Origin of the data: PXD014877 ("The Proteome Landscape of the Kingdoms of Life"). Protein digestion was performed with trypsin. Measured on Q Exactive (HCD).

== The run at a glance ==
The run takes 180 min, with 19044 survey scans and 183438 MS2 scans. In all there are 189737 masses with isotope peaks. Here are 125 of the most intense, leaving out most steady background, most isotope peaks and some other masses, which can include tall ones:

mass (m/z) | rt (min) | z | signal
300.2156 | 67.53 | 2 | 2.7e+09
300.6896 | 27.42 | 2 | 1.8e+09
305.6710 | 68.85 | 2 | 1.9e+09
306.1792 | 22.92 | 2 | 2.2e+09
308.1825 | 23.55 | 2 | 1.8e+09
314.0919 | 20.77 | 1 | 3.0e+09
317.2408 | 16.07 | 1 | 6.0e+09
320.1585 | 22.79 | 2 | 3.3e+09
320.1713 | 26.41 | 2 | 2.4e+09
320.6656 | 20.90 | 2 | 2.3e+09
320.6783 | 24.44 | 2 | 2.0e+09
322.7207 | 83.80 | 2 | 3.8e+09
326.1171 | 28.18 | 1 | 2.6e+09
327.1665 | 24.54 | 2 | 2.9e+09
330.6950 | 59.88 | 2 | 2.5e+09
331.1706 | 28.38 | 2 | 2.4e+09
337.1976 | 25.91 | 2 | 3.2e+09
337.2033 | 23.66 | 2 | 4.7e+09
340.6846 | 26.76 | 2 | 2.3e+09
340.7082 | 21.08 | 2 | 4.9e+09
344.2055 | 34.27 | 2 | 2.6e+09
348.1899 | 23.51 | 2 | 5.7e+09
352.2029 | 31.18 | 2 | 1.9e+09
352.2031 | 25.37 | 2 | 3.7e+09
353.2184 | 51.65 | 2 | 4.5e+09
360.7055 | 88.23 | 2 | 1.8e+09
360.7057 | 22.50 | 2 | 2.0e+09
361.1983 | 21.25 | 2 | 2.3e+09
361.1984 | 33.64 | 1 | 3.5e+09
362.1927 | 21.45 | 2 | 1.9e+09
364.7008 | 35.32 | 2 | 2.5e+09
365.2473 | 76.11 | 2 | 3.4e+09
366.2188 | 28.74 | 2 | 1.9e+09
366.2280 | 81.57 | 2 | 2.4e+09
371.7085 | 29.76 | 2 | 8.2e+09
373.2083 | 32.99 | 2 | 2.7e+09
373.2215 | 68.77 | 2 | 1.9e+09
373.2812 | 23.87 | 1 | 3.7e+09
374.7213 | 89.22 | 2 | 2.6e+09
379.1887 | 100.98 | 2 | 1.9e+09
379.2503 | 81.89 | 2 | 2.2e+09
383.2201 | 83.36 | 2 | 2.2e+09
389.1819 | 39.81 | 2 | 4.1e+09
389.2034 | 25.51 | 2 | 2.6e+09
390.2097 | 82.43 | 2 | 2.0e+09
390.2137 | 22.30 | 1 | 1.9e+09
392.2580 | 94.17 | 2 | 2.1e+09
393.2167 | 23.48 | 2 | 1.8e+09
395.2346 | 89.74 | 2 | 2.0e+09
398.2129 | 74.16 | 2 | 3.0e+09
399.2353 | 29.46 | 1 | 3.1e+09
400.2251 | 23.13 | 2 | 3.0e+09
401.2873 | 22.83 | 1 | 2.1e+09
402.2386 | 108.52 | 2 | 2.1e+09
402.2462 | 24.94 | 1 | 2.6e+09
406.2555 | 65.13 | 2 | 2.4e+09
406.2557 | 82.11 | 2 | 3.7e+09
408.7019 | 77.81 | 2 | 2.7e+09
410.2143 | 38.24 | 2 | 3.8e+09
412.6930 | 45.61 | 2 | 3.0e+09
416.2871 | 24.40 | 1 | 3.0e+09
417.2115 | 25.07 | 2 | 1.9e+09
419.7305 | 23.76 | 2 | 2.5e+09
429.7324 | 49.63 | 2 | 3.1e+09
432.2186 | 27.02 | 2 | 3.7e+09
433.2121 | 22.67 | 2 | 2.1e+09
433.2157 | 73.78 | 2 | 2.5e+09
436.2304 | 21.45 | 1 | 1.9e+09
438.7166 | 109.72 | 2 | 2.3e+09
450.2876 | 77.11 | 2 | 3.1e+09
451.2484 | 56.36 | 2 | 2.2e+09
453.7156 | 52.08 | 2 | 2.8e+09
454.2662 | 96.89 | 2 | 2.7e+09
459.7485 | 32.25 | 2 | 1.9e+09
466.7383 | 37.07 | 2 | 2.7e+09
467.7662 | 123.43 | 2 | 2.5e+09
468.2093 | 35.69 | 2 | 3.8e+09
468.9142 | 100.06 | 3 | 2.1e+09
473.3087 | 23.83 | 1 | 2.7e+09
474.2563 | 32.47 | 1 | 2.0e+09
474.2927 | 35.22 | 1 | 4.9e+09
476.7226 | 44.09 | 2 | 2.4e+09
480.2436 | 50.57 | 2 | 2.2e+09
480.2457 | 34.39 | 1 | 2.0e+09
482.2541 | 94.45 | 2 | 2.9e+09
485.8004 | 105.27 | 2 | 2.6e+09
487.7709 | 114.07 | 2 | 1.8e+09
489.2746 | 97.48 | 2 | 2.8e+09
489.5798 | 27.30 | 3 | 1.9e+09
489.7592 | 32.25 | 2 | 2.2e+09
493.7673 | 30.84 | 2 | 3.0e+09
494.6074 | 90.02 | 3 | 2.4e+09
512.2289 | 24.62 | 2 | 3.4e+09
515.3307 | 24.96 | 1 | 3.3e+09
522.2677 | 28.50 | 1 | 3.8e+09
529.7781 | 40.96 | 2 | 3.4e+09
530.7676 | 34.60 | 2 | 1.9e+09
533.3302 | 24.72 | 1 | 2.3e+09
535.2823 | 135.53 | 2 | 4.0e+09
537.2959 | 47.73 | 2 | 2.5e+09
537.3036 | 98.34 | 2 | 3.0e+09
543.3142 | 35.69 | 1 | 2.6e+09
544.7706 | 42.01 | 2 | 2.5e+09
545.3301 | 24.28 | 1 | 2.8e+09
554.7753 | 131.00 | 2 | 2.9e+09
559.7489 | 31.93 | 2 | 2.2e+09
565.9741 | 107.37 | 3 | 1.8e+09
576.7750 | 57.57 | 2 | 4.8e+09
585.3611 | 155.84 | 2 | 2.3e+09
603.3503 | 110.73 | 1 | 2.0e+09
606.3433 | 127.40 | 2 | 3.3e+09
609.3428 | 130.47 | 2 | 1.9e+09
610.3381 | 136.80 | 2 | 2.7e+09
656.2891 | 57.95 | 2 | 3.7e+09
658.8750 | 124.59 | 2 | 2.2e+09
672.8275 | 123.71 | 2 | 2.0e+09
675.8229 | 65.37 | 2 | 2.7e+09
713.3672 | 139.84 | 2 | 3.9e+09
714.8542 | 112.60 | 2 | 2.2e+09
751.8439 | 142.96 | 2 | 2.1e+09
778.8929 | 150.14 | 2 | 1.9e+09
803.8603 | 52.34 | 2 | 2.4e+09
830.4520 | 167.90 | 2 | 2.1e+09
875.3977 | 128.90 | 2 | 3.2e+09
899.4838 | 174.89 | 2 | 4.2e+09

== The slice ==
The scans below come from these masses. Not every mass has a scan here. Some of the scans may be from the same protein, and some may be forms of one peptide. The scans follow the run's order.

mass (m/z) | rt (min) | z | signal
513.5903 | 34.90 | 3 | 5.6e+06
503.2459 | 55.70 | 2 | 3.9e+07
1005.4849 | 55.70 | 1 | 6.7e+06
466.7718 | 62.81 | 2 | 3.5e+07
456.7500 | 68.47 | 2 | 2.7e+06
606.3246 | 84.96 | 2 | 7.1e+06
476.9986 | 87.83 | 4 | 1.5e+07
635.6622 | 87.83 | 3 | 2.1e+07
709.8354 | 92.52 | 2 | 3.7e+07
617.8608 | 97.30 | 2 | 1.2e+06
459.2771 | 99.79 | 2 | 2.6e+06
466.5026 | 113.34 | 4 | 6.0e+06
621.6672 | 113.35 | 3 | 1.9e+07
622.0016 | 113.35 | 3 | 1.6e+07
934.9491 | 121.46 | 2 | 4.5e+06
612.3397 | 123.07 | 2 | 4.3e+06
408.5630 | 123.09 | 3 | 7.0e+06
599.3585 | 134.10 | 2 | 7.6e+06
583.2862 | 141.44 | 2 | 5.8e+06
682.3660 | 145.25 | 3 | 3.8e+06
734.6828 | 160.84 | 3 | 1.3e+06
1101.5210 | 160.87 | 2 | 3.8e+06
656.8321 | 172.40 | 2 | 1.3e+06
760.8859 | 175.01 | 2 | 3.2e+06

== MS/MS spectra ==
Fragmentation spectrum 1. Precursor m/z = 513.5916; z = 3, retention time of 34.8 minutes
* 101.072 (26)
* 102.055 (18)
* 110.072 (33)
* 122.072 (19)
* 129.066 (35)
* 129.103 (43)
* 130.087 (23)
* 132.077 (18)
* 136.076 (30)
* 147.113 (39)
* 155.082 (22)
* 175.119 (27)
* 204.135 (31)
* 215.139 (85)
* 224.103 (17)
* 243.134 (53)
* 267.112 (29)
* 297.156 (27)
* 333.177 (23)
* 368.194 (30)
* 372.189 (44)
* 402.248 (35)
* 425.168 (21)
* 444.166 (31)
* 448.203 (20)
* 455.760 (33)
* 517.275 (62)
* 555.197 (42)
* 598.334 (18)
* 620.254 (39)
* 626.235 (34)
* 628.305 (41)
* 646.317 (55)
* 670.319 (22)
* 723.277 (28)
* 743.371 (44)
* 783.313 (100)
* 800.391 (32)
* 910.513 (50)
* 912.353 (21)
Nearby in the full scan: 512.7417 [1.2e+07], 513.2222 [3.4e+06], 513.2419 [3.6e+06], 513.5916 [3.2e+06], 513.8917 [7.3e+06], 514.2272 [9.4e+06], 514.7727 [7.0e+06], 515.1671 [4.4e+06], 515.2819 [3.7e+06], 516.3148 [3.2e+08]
Match: GAAGGEGEPQVRPEGK
Confidence: 90%
Protein: Phospholipid-transporting ATPase (ATP10A, A0A8V0YU83)
Assigned peaks: 910.513 y8; 129.103 y1-H2O; 147.113 y1; 129.066 b2; 455.760 y8++; 204.135 y2; 101.072 a2; 333.177 y3; 130.087 y1-NH3; 102.055 immonium E

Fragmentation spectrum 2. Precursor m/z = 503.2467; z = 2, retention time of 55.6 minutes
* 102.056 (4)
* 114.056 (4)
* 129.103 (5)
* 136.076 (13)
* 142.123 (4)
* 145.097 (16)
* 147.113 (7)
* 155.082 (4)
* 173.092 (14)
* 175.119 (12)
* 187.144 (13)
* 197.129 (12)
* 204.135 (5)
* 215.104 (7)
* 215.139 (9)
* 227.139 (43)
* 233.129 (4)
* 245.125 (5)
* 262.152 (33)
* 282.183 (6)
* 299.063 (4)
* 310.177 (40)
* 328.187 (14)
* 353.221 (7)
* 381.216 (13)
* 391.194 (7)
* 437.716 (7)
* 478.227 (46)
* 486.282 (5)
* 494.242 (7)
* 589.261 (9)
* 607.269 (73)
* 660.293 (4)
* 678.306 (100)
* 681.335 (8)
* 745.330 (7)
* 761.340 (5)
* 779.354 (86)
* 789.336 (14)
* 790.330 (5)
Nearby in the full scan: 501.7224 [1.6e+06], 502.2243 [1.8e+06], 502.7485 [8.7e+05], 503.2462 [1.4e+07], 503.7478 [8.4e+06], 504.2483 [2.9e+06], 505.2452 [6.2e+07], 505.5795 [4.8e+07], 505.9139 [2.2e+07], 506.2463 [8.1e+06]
Match: [Acetyl]-ALTAESESR
Confidence: 99%
Protein: ascorbate ferrireductase (transmembrane) (CYB561D2, A0A8V1ACF4)
Assigned peaks: 678.306 y6; 779.354 y7; 607.269 y5; 478.227 y4; 227.139 b2; 310.177 b3-H2O; 262.152 y2; 145.097 TA-CO internal; 173.092 TA internal; 328.187 b3; 187.144 LT-CO internal; 381.216 b4-H2O; 175.119 y1; 197.129 LT-H2O internal; 589.261 y5-H2O; 215.139 LT internal; 437.716 y8-H2O++; 391.194 y3; 494.242 precursor-H2O++; 245.125 y2-NH3; 761.340 y7-H2O; 660.293 y6-H2O; 114.056 b1; 102.056 immonium E; 155.082 TA-H2O internal

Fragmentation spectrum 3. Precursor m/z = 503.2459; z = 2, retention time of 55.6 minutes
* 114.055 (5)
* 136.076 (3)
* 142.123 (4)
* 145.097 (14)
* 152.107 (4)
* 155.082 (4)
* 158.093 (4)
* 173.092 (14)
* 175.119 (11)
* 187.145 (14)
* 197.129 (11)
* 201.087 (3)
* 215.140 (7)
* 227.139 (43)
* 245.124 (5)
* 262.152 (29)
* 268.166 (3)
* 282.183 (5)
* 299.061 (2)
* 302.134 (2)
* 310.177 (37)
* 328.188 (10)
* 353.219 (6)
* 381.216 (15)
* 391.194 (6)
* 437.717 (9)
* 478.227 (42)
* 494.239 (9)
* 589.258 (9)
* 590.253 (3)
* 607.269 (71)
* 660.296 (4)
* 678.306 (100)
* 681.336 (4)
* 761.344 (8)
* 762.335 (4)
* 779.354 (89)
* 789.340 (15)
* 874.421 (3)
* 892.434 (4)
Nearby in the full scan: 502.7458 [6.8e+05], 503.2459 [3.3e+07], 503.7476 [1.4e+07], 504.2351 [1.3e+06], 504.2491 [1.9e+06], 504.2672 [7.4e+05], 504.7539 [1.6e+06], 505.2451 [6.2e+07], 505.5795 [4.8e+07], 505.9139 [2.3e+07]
The same precursor as scan 2 and at about the same time. Recurring here: scan 2's b3, y1, y2, y3, y4, y5, y6 and y7.
Match: [Acetyl]-ALTAESESR
Confidence: 99%
Protein: ascorbate ferrireductase (transmembrane) (CYB561D2, A0A8V1ACF4)
Assigned peaks: 678.306 y6; 779.354 y7; 607.269 y5; 227.139 b2; 478.227 y4; 310.177 b3-H2O; 262.152 y2; 381.216 b4-H2O; 173.092 TA internal; 187.145 LT-CO internal; 145.097 TA-CO internal; 175.119 y1; 197.129 LT-H2O internal; 328.188 b3; 589.258 y5-H2O; 437.717 y8-H2O++; 494.239 precursor-H2O++; 761.344 y7-H2O; 215.140 LT internal; 391.194 y3; 114.055 b1; 245.124 y2-NH3; 762.335 y7-NH3; 155.082 TA-H2O internal; 158.093 y1-NH3; 892.434 y8; 660.296 y6-H2O; 874.421 y8-H2O; 201.087 AE internal; 302.134 TAE internal

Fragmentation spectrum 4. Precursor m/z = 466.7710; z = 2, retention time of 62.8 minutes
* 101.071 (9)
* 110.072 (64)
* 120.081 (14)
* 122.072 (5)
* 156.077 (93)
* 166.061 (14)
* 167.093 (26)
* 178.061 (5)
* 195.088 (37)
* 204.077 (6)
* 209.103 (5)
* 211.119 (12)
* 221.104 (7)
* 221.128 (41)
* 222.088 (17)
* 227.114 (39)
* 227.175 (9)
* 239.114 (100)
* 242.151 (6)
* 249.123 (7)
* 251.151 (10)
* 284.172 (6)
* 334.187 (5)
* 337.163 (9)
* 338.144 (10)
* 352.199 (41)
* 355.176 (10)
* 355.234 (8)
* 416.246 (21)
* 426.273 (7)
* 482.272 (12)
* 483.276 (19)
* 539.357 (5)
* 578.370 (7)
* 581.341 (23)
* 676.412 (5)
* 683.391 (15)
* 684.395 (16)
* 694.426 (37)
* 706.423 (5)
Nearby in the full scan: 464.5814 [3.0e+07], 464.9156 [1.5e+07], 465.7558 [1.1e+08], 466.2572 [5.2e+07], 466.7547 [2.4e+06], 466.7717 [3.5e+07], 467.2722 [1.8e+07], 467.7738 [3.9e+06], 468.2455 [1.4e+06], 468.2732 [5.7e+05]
Match: THLLLQAH
Confidence: 99%
Protein: Activating signal cointegrator 1 complex subunit 3 (ascc3, F1NTD6)
Assigned peaks: 239.114 b2; 156.077 y1; 110.072 immonium H; 352.199 b3; 227.114 y2; 694.426 y6; 581.341 y5; 416.246 y7++; 211.119 a2; 355.176 y3; 338.144 y3-NH3; 251.151 HL internal; 227.175 LL internal; 337.163 y3-H2O; 101.071 immonium Q; 355.234 LLQ internal; 221.104 b2-H2O; 426.273 LLQA internal; 578.370 b5; 242.151 LQ internal; 209.103 y2-H2O; 706.423 b6; 334.187 b3-H2O

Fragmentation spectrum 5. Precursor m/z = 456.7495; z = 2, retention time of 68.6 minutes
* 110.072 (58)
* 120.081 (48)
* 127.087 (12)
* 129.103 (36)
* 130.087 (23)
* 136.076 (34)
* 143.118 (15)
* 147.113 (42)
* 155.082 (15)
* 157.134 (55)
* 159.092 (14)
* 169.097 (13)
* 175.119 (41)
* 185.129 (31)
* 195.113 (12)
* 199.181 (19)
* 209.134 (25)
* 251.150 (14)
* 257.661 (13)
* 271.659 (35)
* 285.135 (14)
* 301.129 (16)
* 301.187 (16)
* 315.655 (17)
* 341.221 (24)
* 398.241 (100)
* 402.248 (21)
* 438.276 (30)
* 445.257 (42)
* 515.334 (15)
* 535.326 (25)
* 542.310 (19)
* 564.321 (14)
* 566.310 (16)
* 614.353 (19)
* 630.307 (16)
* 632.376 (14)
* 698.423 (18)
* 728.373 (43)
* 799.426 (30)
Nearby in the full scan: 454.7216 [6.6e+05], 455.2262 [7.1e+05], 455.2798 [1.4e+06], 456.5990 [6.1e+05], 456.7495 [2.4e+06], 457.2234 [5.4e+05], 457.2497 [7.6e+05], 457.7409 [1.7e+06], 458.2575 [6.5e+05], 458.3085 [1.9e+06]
Match: LAGSWPPGK
Confidence: 75%
Protein: ascorbate ferrireductase (transmembrane) (CYB561D2, A0A8V1ACF4), if the peptide is right
Assigned peaks: 398.241 y4; 157.134 a2; 728.373 y7; 147.113 y1; 129.103 y1-H2O; 185.129 b2; 130.087 y1-NH3; 301.187 y3; 159.092 immonium W

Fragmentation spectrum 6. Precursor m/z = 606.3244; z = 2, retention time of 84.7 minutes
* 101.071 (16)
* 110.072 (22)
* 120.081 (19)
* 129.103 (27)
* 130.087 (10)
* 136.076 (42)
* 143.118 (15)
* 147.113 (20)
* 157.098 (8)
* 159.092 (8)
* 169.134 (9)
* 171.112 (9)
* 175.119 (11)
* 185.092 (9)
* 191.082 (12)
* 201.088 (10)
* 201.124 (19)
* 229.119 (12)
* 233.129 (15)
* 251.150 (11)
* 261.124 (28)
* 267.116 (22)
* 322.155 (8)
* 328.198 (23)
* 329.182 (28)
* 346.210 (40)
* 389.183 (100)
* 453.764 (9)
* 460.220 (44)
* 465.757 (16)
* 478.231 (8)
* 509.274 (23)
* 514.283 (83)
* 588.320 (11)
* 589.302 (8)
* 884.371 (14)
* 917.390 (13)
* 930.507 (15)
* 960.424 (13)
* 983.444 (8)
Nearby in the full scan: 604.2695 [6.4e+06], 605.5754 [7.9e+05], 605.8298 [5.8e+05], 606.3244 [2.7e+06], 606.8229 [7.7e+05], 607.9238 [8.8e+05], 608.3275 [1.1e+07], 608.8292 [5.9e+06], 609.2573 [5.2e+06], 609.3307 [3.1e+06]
Match: PSPPQGFSPGLK
Confidence: 65%
Protein: Nicastrin (NCSTN, A0A8V1A555), if the peptide is right
Assigned peaks: 389.183 GFSP internal; 514.283 y10++; 129.103 y1-H2O; 147.113 y1; 120.081 immonium F; 101.071 immonium Q; 465.757 y9++; 930.507 y9; 130.087 y1-NH3; 185.092 b2; 157.098 a2

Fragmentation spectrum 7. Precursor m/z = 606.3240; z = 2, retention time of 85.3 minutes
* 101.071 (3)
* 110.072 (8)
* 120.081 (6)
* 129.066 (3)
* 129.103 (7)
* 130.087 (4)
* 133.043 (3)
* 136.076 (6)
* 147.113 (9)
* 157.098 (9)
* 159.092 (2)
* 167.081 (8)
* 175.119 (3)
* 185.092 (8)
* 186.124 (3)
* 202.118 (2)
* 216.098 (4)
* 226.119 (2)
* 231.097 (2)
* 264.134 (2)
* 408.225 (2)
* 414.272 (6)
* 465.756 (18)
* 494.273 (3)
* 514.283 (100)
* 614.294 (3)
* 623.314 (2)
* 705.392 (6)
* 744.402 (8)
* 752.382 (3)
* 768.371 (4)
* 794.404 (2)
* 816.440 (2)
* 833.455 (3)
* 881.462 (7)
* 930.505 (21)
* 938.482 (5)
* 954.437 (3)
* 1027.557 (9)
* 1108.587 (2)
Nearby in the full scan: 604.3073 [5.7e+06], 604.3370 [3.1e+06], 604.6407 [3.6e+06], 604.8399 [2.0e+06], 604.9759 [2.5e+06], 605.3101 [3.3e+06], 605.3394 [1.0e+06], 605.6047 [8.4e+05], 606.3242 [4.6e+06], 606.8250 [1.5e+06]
Match: PSPPQGFSPGLK
Confidence: 99%
Protein: Nicastrin (NCSTN, A0A8V1A555)
Assigned peaks: 514.283 y10++; 930.505 y9; 465.756 y9++; 157.098 a2; 1027.557 y10; 147.113 y1; 185.092 b2; 167.081 b2-H2O; 129.103 y1-H2O; 120.081 immonium F; 705.392 y7; 414.272 y4; 130.087 y1-NH3; 833.455 y8; 614.294 PPQGFS internal; 101.071 immonium Q; 226.119 PQ internal; 408.225 y8-H2O++; 264.134 b3-H2O

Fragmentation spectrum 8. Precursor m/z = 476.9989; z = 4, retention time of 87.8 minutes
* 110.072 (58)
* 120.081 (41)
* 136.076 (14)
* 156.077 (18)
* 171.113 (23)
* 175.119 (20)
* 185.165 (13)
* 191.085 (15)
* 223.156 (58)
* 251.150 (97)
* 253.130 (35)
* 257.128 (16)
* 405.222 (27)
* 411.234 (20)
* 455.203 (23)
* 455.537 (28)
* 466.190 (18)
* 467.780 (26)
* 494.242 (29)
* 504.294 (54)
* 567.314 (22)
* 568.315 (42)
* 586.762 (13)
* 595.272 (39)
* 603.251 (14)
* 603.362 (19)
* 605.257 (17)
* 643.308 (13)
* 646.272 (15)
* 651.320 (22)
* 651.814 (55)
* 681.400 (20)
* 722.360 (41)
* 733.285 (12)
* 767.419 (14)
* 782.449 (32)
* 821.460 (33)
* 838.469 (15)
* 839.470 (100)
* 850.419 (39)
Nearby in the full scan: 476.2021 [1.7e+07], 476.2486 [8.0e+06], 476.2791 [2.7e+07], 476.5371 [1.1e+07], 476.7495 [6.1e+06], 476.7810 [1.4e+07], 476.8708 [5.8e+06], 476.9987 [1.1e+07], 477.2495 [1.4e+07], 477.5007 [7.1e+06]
Match: HIPGVVLSDHQASFQNR
Confidence: 99%
Protein: Nicastrin (NCSTN, A0A8V1A555)
Assigned peaks: 251.150 b2; 110.072 immonium H; 223.156 a2; 651.814 y11++; 504.294 b5; 722.360 y6; 120.081 immonium F; 850.419 y7; 595.272 y10++; 494.242 y8++; 405.222 b4; 651.320 y5; 175.119 y1; 603.362 b6; 586.762 y10-NH3++

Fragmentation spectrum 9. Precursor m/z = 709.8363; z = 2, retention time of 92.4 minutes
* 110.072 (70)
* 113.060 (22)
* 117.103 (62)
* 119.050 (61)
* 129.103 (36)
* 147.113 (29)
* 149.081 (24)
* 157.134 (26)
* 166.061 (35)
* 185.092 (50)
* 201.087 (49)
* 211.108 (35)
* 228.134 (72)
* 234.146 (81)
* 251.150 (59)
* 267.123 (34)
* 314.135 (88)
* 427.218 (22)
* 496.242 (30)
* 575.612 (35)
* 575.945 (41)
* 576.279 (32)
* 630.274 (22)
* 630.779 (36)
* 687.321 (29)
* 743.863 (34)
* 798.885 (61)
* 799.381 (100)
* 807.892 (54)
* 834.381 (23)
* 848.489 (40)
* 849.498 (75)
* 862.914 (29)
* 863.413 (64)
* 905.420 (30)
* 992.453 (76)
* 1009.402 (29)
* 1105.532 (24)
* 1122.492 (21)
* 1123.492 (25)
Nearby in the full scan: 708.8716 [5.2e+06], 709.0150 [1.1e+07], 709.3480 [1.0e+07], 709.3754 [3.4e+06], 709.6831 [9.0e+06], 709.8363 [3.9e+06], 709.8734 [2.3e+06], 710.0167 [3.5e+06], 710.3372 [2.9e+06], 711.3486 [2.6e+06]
Match: [Acetyl]-AAELSAEEEQATK
Confidence: 99%
Protein: Tyrosine-protein phosphatase non-receptor type 9 (PTPN9, A0A8V0ZCL0)
Assigned peaks: 314.135 b3; 992.453 y9; 185.092 b2; 129.103 y1-H2O; 496.242 b5-H2O; 905.420 y8; 687.321 y6-H2O; 147.113 y1; 1105.532 y10; 834.381 y7; 427.218 b4

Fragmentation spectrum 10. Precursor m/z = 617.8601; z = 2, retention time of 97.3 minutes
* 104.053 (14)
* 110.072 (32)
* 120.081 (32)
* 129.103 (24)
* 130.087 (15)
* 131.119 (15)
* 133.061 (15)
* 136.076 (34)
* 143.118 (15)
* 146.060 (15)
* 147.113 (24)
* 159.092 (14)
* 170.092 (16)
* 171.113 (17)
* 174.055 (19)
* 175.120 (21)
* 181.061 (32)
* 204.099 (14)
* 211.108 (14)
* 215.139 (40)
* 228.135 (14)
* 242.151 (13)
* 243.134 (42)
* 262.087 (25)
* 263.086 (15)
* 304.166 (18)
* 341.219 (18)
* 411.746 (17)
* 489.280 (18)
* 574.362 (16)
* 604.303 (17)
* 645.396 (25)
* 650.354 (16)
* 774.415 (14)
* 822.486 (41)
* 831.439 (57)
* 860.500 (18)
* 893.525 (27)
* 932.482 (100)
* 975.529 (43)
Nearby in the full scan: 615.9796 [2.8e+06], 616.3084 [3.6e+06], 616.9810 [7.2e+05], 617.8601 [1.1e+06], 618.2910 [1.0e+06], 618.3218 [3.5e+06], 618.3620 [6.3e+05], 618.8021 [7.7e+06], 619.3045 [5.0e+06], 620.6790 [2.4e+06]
Match: ELVAPLLHTNK
Confidence: 65%
Next best: LEVDIKRYAK (confidence 5%)
Different peptides fit this precursor.
Protein: Methionine synthase reductase (MTRR, A0A8V0X6E4), if the peptide is right
Assigned peaks, assuming the first: 243.134 b2; 822.486 y7; 215.139 a2; 110.072 immonium H; 893.525 y8; 147.113 y1; 129.103 y1-H2O; 411.746 y7++; 130.087 y1-NH3

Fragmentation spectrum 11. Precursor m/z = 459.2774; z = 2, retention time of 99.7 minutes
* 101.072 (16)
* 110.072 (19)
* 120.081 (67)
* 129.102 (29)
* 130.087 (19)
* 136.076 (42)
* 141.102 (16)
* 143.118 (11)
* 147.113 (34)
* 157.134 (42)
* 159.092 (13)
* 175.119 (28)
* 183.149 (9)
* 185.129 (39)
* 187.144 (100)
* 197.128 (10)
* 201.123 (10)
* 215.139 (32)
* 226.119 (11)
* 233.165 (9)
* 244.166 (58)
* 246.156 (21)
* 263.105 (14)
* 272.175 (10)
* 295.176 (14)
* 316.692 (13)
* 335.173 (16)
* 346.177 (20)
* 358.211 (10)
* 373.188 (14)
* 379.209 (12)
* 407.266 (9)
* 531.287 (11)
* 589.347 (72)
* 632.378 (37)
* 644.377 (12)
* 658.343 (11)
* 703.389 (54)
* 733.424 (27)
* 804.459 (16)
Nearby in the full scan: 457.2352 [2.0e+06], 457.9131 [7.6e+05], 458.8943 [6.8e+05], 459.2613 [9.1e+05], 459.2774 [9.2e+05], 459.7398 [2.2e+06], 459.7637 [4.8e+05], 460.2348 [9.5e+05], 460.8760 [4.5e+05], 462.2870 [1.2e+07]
Match: LATPQFIK
Confidence: 90%
Next best: LATPQFLK (confidence 5%)
Mass alone cannot separate the I and L versions.
Protein: Circadian locomoter output cycles protein kaput (CLOCK, Q8QGQ6) (or a close relative)
Assigned peaks, assuming the first: 120.081 immonium F; 157.134 a2; 185.129 b2; 632.378 y5; 147.113 y1; 129.102 y1-H2O; 733.424 y6; 130.087 y1-NH3; 101.072 immonium Q; 804.459 y7; 373.188 PQF internal; 316.692 y5++; 358.211 y6-H2O++; 407.266 y3

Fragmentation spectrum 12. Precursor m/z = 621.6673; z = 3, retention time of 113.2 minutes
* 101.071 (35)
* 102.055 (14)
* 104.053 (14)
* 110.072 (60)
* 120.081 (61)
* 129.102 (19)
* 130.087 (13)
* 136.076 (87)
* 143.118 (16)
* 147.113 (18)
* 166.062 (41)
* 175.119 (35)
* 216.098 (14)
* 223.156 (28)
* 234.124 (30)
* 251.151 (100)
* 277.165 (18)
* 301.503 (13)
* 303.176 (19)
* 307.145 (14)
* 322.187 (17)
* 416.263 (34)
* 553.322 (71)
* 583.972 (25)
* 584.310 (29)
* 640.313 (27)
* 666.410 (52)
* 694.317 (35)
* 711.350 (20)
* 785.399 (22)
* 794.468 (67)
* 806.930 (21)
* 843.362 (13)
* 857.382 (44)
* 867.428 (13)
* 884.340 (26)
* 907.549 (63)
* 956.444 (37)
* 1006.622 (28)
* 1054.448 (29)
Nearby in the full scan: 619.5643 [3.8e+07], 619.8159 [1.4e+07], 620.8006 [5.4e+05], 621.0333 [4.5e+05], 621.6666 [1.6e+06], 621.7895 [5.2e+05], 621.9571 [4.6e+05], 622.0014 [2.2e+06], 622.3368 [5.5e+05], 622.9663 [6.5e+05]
Match: LHADQEYVLQIHLQR
Confidence: 99%
Protein: Activating signal cointegrator 1 complex subunit 3 (ascc3, F1NTD6)
Assigned peaks: 251.151 b2; 136.076 immonium Y; 553.322 y4; 794.468 y6; 907.549 y7; 110.072 immonium H; 666.410 y5; 857.382 b7; 956.444 b8; 175.119 y1; 101.071 immonium Q; 694.317 b6; 416.263 y3; 584.310 y14+++ M+1; 223.156 a2; 1006.622 y8; 583.972 y14+++; 806.930 y13++; 303.176 y2; 277.165 y4++; 322.187 b3; 102.055 immonium E

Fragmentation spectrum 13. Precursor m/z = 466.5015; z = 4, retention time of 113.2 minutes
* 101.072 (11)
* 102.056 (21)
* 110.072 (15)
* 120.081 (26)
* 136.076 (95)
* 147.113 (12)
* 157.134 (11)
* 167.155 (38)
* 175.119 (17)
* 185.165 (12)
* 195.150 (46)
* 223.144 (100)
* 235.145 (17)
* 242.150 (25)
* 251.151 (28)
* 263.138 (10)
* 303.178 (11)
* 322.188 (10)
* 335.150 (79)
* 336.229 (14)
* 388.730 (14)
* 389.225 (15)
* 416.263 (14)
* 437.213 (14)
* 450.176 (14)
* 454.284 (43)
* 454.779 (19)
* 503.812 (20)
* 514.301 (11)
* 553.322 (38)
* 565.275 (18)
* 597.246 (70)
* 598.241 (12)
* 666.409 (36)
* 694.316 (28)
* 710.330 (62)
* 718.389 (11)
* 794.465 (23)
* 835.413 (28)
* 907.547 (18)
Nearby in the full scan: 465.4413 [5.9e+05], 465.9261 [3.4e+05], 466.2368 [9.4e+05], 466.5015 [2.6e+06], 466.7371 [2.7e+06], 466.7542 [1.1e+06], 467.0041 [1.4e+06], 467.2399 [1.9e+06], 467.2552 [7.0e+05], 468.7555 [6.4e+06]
The same neutral mass as scan 12, in a different charge state and at about the same time. Shared peaks include scan 12's b6, y1, y2, y3, y4, y5, y6 and y7.
Match: LHADQEYVLQIHLQR
Confidence: 99%
Protein: Activating signal cointegrator 1 complex subunit 3 (ascc3, F1NTD6)
Assigned peaks: 136.076 immonium Y; 553.322 y4; 666.409 y5; 251.151 b2; 694.316 b6; 242.150 LQ internal; 794.465 y6; 102.056 immonium E; 503.812 y8++; 565.275 b5; 907.547 y7; 235.145 YV-CO internal; 175.119 y1; 110.072 immonium H; 389.225 y6-NH3++; 437.213 b4; 416.263 y3; 303.178 y2; 101.072 immonium Q; 263.138 YV internal; 322.188 b3

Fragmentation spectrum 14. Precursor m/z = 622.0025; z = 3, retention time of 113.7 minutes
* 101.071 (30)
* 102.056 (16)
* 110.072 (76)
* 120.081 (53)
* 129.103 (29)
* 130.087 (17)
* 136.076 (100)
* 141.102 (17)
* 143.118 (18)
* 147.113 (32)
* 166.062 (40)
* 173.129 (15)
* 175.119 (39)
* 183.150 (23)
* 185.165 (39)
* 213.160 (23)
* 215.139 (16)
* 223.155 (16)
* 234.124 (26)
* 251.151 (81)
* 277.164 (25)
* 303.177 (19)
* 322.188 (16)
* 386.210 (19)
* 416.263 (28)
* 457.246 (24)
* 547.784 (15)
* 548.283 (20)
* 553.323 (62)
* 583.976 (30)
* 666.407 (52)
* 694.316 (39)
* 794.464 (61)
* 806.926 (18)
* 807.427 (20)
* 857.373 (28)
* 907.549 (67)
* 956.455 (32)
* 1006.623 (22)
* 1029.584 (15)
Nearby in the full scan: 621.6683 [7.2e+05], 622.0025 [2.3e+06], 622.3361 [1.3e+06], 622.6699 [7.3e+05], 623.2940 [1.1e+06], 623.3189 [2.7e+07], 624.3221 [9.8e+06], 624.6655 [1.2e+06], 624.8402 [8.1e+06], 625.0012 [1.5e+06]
Match: LHADQEYVLQIHLQR picked at isotope +1
Confidence: 99%
Protein: Activating signal cointegrator 1 complex subunit 3 (ascc3, F1NTD6)
Assigned peaks: 136.076 immonium Y; 251.151 b2; 110.072 immonium H; 907.549 y7; 553.323 y4; 794.464 y6; 666.407 y5; 175.119 y1; 185.165 VL-CO internal; 694.316 b6; 956.455 b8; 101.071 immonium Q; 583.976 y14+++; 857.373 b7; 416.263 y3; 277.164 y4++; 213.160 VL internal; 1006.623 y8; 807.427 y13++ M+1; 303.177 y2; 806.926 y13++; 102.056 immonium E; 322.188 b3; 223.155 a2

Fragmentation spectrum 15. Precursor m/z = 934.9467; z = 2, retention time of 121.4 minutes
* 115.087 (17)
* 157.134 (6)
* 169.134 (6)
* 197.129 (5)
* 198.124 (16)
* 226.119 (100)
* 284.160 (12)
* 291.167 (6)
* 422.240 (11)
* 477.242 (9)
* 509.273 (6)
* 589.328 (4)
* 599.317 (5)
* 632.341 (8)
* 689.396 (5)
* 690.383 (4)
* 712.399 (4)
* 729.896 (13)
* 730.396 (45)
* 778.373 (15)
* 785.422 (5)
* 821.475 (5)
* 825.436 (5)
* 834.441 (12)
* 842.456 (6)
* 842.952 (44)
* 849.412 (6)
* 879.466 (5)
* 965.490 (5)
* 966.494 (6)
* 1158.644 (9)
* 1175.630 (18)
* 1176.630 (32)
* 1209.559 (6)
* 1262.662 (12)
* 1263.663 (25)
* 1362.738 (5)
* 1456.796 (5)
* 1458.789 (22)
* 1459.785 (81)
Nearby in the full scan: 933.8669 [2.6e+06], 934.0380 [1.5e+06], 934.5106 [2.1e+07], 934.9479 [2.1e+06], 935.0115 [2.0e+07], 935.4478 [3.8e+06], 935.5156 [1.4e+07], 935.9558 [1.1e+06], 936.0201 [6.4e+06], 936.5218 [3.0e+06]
Match: SPAGTFVC[Carbamidomethyl]SLAPYNQEK
Confidence: 60%
Protein: Tyrosine-protein phosphatase non-receptor type 9 (PTPN9, A0A8V0ZCL0), if the peptide is right
Assigned peaks: 778.373 y6; 1209.559 y10; 849.412 y7
Likely also present: ALPQPVSPLSSTTGQLSGK, 2+, precursor 934.51. Ions: 291.167 y3; 589.328 y6; 690.383 y7; 965.490 y10; 1175.630 y12; 1262.662 y13; 1458.789 y15

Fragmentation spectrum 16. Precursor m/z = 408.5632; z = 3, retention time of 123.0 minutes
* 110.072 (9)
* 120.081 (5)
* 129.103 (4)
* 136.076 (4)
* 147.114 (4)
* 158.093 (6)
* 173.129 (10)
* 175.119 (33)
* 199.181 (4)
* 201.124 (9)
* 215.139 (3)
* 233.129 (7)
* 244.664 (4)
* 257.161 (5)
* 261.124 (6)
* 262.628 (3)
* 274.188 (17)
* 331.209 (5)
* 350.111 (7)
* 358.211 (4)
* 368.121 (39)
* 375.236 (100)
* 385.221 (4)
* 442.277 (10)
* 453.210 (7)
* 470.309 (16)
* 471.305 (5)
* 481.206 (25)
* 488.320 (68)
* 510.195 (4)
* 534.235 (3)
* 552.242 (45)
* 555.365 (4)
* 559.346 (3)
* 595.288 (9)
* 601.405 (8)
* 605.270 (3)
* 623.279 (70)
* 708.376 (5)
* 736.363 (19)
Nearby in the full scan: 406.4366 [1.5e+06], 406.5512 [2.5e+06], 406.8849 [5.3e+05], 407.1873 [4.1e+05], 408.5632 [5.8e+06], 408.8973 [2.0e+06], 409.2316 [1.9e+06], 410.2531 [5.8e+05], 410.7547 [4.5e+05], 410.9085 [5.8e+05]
Match: DDHIAALLTVR
Confidence: 99%
Protein: Exocyst complex component 3 (EXOC3, F1NHD9)
Assigned peaks: 375.236 y3; 623.279 b6; 488.320 y4; 552.242 b5; 368.121 b3; 175.119 y1; 481.206 b4; 736.363 b7; 274.188 y2; 470.309 y4-H2O; 173.129 TV-CO internal; 110.072 immonium H; 201.124 TV internal; 595.288 a6; 601.405 y5; 453.210 a4; 350.111 b3-H2O; 158.093 y1-NH3; 257.161 y2-NH3; 244.664 y4++; 358.211 y3-NH3; 215.139 LT internal; 605.270 b6-H2O; 534.235 b5-H2O

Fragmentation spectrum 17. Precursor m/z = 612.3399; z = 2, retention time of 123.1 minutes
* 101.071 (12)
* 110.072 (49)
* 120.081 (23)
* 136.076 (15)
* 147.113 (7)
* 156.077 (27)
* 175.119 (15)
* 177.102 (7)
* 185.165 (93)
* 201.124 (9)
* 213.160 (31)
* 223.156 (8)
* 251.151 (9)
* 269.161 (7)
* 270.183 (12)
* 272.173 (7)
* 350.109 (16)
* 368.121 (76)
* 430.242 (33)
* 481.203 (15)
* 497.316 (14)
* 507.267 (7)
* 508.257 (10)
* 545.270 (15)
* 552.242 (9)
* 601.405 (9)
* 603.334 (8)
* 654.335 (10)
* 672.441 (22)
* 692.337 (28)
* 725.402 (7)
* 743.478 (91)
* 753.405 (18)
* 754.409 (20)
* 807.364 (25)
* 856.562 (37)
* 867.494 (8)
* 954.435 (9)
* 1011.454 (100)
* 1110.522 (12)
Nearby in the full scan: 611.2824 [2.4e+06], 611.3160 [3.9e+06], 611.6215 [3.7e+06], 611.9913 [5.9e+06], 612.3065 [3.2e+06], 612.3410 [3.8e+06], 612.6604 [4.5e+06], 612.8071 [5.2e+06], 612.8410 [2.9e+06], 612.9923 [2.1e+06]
The same neutral mass as scan 16, in a different charge state and at about the same time. Recurring here: scan 16's b3, b4, b5, y1 and y5.
Match: DDHIAALLTVR
Confidence: 99%
Protein: Exocyst complex component 3 (EXOC3, F1NHD9)
Assigned peaks: 743.478 y7; 368.121 b3; 110.072 immonium H; 856.562 y8; 672.441 y6; 350.109 b3-H2O; 481.203 b4; 175.119 y1; 497.316 y9++; 601.405 y5; 552.242 b5; 603.334 precursor-H2O++

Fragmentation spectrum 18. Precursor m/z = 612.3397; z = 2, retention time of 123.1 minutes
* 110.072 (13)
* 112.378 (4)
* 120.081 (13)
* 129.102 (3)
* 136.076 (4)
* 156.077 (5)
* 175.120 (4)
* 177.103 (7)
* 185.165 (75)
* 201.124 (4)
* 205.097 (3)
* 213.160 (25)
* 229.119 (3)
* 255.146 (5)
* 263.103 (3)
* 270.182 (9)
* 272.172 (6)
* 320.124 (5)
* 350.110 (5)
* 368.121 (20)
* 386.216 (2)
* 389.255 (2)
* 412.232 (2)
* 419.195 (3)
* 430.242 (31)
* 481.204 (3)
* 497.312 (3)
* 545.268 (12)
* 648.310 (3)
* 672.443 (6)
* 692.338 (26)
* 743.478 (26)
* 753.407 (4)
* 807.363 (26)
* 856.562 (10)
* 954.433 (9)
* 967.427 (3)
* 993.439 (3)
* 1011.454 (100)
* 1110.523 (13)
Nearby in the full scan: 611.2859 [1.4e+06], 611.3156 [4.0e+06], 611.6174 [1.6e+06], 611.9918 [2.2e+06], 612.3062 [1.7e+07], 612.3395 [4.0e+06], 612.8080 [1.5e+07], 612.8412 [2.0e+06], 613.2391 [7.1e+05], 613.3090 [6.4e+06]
Same precursor as scan 17 and at about the same time. The peaks in common include scan 17's b3, b4, y1, y6, y7, y8 and y9++.
Match: DDHIAALLTVR
Confidence: 99%
Protein: Exocyst complex component 3 (EXOC3, F1NHD9)
Assigned peaks: 743.478 y7; 368.121 b3; 110.072 immonium H; 856.562 y8; 672.443 y6; 350.110 b3-H2O; 175.120 y1; 497.312 y9++; 481.204 b4

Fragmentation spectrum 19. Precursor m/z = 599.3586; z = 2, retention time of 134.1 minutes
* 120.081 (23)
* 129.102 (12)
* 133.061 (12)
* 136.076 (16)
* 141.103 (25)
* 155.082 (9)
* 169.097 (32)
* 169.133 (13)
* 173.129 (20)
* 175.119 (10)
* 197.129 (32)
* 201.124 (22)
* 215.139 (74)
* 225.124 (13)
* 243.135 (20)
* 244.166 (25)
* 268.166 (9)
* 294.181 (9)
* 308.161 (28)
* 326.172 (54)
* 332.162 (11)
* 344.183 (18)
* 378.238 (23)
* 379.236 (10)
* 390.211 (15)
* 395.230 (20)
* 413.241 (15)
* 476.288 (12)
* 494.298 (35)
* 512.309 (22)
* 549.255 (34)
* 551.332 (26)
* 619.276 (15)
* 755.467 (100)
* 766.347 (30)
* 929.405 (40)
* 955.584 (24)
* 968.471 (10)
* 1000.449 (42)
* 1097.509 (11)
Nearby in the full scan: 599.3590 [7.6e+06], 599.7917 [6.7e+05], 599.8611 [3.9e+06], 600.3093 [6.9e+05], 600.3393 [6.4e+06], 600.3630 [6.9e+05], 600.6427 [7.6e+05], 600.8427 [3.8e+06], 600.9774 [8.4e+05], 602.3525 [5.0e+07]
Match: EITVPTLTVPK
Confidence: 90%
Protein: Exocyst complex component 3 (EXOC3, F1NHD9)
Assigned peaks: 755.467 y7; 215.139 a2; 326.172 b3-H2O; 244.166 y2; 955.584 y9; 378.238 y7++; 512.309 PTLTV internal; 243.135 b2; 344.183 b3; 413.241 PTLT internal; 225.124 b2-H2O; 129.102 y1-H2O

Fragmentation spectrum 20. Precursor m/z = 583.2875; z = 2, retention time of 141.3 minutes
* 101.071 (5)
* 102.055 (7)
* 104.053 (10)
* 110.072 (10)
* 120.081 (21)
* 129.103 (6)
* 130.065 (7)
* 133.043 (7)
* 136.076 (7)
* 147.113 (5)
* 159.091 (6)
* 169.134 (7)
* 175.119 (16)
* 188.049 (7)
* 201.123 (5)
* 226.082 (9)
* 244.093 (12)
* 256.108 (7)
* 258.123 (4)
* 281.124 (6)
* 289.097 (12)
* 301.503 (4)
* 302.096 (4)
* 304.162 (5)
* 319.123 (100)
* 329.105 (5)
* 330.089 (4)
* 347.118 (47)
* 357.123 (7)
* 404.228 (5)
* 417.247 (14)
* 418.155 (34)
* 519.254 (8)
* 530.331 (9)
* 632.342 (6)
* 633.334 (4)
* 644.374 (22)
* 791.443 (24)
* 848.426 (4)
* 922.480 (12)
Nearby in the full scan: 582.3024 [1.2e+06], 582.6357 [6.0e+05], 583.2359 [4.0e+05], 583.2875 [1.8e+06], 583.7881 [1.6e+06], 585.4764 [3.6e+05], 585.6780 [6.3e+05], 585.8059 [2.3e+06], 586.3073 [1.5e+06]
Match: ENMFNILER
Confidence: 99%
Protein: Exocyst complex component 3 (EXOC3, F1NHD9)
Assigned peaks: 791.443 y6; 644.374 y5; 120.081 immonium F; 175.119 y1; 417.247 y3; 244.093 b2; 922.480 y7; 104.053 immonium M; 226.082 b2-H2O; 530.331 y4; 357.123 b3-H2O; 102.055 a1; 304.162 y2

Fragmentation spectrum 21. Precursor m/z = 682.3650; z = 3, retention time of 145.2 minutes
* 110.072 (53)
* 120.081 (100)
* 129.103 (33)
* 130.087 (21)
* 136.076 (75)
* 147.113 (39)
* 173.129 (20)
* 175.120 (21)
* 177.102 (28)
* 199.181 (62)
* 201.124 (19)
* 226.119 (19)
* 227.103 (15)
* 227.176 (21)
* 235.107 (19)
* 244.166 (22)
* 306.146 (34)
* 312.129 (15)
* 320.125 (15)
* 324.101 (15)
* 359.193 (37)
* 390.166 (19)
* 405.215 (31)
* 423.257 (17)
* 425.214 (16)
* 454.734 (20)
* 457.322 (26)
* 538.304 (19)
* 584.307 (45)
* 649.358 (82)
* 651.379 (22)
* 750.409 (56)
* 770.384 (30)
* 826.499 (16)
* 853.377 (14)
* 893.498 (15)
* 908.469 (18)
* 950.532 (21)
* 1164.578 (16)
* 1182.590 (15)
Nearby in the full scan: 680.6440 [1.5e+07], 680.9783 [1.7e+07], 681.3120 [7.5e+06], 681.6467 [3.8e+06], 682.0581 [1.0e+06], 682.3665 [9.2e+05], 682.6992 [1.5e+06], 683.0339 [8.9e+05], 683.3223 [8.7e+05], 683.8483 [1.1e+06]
Match: ILSSHLLESDSLTPEYLK
Confidence: 99%
Protein: Circadian locomoter output cycles protein kaput (CLOCK, Q8QGQ6)
Assigned peaks: 649.358 y5; 136.076 immonium Y; 199.181 a2; 750.409 y6; 110.072 immonium H; 147.113 y1; 129.103 y1-H2O; 651.379 b6; 950.532 y8; 130.087 y1-NH3; 227.176 b2; 173.129 LS-CO internal; 201.124 LS internal; 390.166 PEY internal; 538.304 b5; 423.257 y3; 1164.578 b11-H2O; 425.214 LSSH internal; 1182.590 b11; 312.129 SSH internal; 227.103 PE internal; 893.498 b8

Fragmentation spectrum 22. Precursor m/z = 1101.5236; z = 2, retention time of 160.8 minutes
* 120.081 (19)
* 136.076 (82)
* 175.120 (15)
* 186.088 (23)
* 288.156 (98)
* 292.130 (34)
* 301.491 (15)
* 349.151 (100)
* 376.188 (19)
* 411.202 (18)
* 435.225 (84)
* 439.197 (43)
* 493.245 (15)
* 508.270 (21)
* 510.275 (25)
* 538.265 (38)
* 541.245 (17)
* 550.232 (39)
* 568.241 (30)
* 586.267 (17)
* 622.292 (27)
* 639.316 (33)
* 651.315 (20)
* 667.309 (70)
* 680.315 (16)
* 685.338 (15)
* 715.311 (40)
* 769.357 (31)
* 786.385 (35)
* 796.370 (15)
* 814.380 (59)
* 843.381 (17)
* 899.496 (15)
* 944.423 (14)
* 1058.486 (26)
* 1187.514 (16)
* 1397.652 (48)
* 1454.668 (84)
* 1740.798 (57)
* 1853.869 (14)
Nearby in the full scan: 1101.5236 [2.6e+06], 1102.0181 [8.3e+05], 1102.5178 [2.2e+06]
Match: NAYIGTQGPLENTYGDFWR
Confidence: 90%
Protein: Tyrosine-protein phosphatase non-receptor type 9 (PTPN9, A0A8V0ZCL0)
Assigned peaks: 349.151 b3; 435.225 YIGT internal; 1454.668 y12; 136.076 immonium Y; 1740.798 y15; 1397.652 y11; 186.088 b2; 508.270 y3; 120.081 immonium F; 843.381 y6; 680.315 y5; 1187.514 y9; 175.120 y1; 1853.869 y16; 944.423 y7

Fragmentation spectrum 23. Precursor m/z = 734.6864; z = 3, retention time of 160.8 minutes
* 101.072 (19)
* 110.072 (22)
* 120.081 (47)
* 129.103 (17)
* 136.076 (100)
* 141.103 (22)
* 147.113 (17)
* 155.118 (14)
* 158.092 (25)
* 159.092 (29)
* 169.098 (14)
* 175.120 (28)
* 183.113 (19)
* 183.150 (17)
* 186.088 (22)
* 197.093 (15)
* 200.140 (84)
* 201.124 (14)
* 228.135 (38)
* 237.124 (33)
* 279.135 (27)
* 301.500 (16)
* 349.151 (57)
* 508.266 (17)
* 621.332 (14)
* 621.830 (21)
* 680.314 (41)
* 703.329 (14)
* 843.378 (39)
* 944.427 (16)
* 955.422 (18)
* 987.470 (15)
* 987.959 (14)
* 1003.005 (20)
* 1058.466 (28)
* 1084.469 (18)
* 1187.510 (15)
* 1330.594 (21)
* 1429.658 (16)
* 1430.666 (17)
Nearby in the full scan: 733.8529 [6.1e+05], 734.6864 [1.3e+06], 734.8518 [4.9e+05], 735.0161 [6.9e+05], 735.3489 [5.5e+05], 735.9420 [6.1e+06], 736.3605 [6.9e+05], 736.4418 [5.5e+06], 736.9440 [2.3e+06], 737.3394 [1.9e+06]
Same neutral mass as scan 22, in a different charge state and at about the same time. Shared peaks include that scan's b2, b3, y1, y3, y5, y6, y7 and y9.
Match: NAYIGTQGPLENTYGDFWR
Confidence: 90%
Protein: Tyrosine-protein phosphatase non-receptor type 9 (PTPN9, A0A8V0ZCL0)
Assigned peaks: 136.076 immonium Y; 349.151 b3; 120.081 immonium F; 680.314 y5; 843.378 y6; 159.092 immonium W; 1058.466 y8; 175.120 y1; 158.092 a2; 186.088 b2; 101.072 immonium Q; 508.266 y3; 944.427 y7; 1187.510 y9

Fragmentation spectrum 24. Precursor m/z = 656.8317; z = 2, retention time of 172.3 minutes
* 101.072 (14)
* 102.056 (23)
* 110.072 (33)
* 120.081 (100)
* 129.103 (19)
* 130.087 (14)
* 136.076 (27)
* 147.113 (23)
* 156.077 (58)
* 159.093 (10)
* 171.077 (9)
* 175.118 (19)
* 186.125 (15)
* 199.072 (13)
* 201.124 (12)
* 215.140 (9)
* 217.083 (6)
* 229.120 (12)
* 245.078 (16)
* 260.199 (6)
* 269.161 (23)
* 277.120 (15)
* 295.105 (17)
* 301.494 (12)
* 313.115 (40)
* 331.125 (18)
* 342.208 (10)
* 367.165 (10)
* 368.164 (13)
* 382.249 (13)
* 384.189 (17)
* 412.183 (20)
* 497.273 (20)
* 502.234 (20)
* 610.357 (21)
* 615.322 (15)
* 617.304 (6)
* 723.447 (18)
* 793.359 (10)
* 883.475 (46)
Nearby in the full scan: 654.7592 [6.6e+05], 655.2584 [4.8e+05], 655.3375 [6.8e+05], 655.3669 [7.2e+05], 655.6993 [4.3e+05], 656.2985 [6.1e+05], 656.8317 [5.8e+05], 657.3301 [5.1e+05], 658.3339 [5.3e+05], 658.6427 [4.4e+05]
Match: ESNVC[Carbamidomethyl]LLDLLH
Confidence: 99%
Protein: Methionine synthase reductase (MTRR, A0A8V0X6E4)
Assigned peaks: 156.077 y1; 883.475 y7; 313.115 b3-H2O; 110.072 immonium H; 102.056 a1; 269.161 y2; 610.357 y5; 412.183 b4-H2O; 497.273 y4; 502.234 C[Carbamidomethyl]LLD internal; 723.447 y6; 331.125 b3; 199.072 b2-H2O; 382.249 y3; 229.120 LD internal; 201.124 LD-CO internal; 217.083 b2

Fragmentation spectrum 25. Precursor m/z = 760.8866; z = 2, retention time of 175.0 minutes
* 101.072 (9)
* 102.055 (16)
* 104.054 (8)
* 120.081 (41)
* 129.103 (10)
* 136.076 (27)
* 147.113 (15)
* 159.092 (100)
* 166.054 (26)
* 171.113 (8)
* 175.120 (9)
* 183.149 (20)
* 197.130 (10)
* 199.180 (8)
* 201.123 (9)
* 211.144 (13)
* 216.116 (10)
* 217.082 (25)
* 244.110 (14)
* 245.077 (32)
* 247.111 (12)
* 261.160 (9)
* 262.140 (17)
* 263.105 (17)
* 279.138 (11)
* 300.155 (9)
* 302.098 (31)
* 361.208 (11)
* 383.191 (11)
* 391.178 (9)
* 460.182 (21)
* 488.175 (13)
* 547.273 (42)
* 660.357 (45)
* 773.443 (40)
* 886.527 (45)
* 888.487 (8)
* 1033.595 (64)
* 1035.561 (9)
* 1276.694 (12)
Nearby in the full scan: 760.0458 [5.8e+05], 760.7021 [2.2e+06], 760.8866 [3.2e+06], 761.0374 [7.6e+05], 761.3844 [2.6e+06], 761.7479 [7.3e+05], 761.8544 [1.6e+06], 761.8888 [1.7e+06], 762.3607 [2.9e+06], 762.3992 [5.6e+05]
Match: DEGWFLILGEVDK
Confidence: 99%
Protein: Activating signal cointegrator 1 complex subunit 3 (ascc3, F1NTD6)
Assigned peaks: 159.092 immonium W; 1033.595 y9; 660.357 y6; 886.527 y8; 547.273 y5; 120.081 immonium F; 773.443 y7; 245.077 b2; 302.098 b3; 217.082 a2; 460.182 a4; 262.140 y2; 102.055 immonium E; 147.113 y1; 244.110 GW internal; 488.175 b4; 1276.694 y11; 361.208 y3; 129.103 y1-H2O; 300.155 LGE internal; 391.178 GWF internal; 261.160 FL internal; 171.113 LG internal

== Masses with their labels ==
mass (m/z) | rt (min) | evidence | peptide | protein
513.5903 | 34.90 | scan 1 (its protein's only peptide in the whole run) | GAAGGEGEPQVRPEGK | ATP10A (rests on one peptide)
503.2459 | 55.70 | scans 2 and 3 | [Acetyl]-ALTAESESR | CYB561D2
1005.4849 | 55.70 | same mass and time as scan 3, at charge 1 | [Acetyl]-ALTAESESR | CYB561D2
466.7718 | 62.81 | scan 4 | THLLLQAH | ascc3
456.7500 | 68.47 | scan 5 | LAGSWPPGK (uncertain) | CYB561D2, if the peptide is right
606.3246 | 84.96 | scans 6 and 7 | PSPPQGFSPGLK | NCSTN
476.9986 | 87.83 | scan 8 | HIPGVVLSDHQASFQNR | NCSTN
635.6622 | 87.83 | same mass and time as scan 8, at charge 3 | HIPGVVLSDHQASFQNR | NCSTN
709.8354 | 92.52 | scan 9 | [Acetyl]-AAELSAEEEQATK | PTPN9
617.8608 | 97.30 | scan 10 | ELVAPLLHTNK (uncertain) | MTRR, if the peptide is right
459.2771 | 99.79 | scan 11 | LATPQFIK | CLOCK (or a close relative)
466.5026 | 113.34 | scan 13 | LHADQEYVLQIHLQR | ascc3
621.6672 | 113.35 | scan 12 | LHADQEYVLQIHLQR | ascc3
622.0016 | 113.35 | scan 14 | LHADQEYVLQIHLQR picked at isotope +1 | ascc3
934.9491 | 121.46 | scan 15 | SPAGTFVC[Carbamidomethyl]SLAPYNQEK (uncertain) | PTPN9, if the peptide is right
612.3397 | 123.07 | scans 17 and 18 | DDHIAALLTVR | EXOC3
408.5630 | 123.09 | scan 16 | DDHIAALLTVR | EXOC3
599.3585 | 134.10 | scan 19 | EITVPTLTVPK | EXOC3
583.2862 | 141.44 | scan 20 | ENMFNILER | EXOC3
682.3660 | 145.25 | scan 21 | ILSSHLLESDSLTPEYLK | CLOCK
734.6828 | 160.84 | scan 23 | NAYIGTQGPLENTYGDFWR | PTPN9
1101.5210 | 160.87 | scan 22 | NAYIGTQGPLENTYGDFWR | PTPN9
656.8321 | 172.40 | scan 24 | ESNVC[Carbamidomethyl]LLDLLH | MTRR
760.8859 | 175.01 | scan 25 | DEGWFLILGEVDK | ascc3

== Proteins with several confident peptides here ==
- Scans 4, 12, 13, 14 and 25: 3 peptides of Activating signal cointegrator 1 complex subunit 3 (ascc3, F1NTD6). These scans cover residues 1900-1907, 2084-2098 and 2121-2133 of its 2211 residues.
- Scans 7 and 8: 2 peptides of Nicastrin (NCSTN, A0A8V1A555). These scans cover residues 137-148 and 453-469 of its 727 residues. Scan 6 may belong here too.
- Scans 9, 22 and 23: 2 peptides of Tyrosine-protein phosphatase non-receptor type 9 (PTPN9, A0A8V0ZCL0). These scans cover residues 2-14 and 361-379 of its 582 residues. Scan 15 may belong here too.
- Scans 11 and 21: 2 peptides of Circadian locomoter output cycles protein kaput (CLOCK, Q8QGQ6). These scans cover residues 169-186 and 257-264 of its 875 residues. 1 of the peptides could also come from a close relative.
- Scans 16, 17, 18, 19 and 20: 3 peptides of Exocyst complex component 3 (EXOC3, F1NHD9). These scans cover residues 246-254, 690-700 and 732-742 of its 745 residues.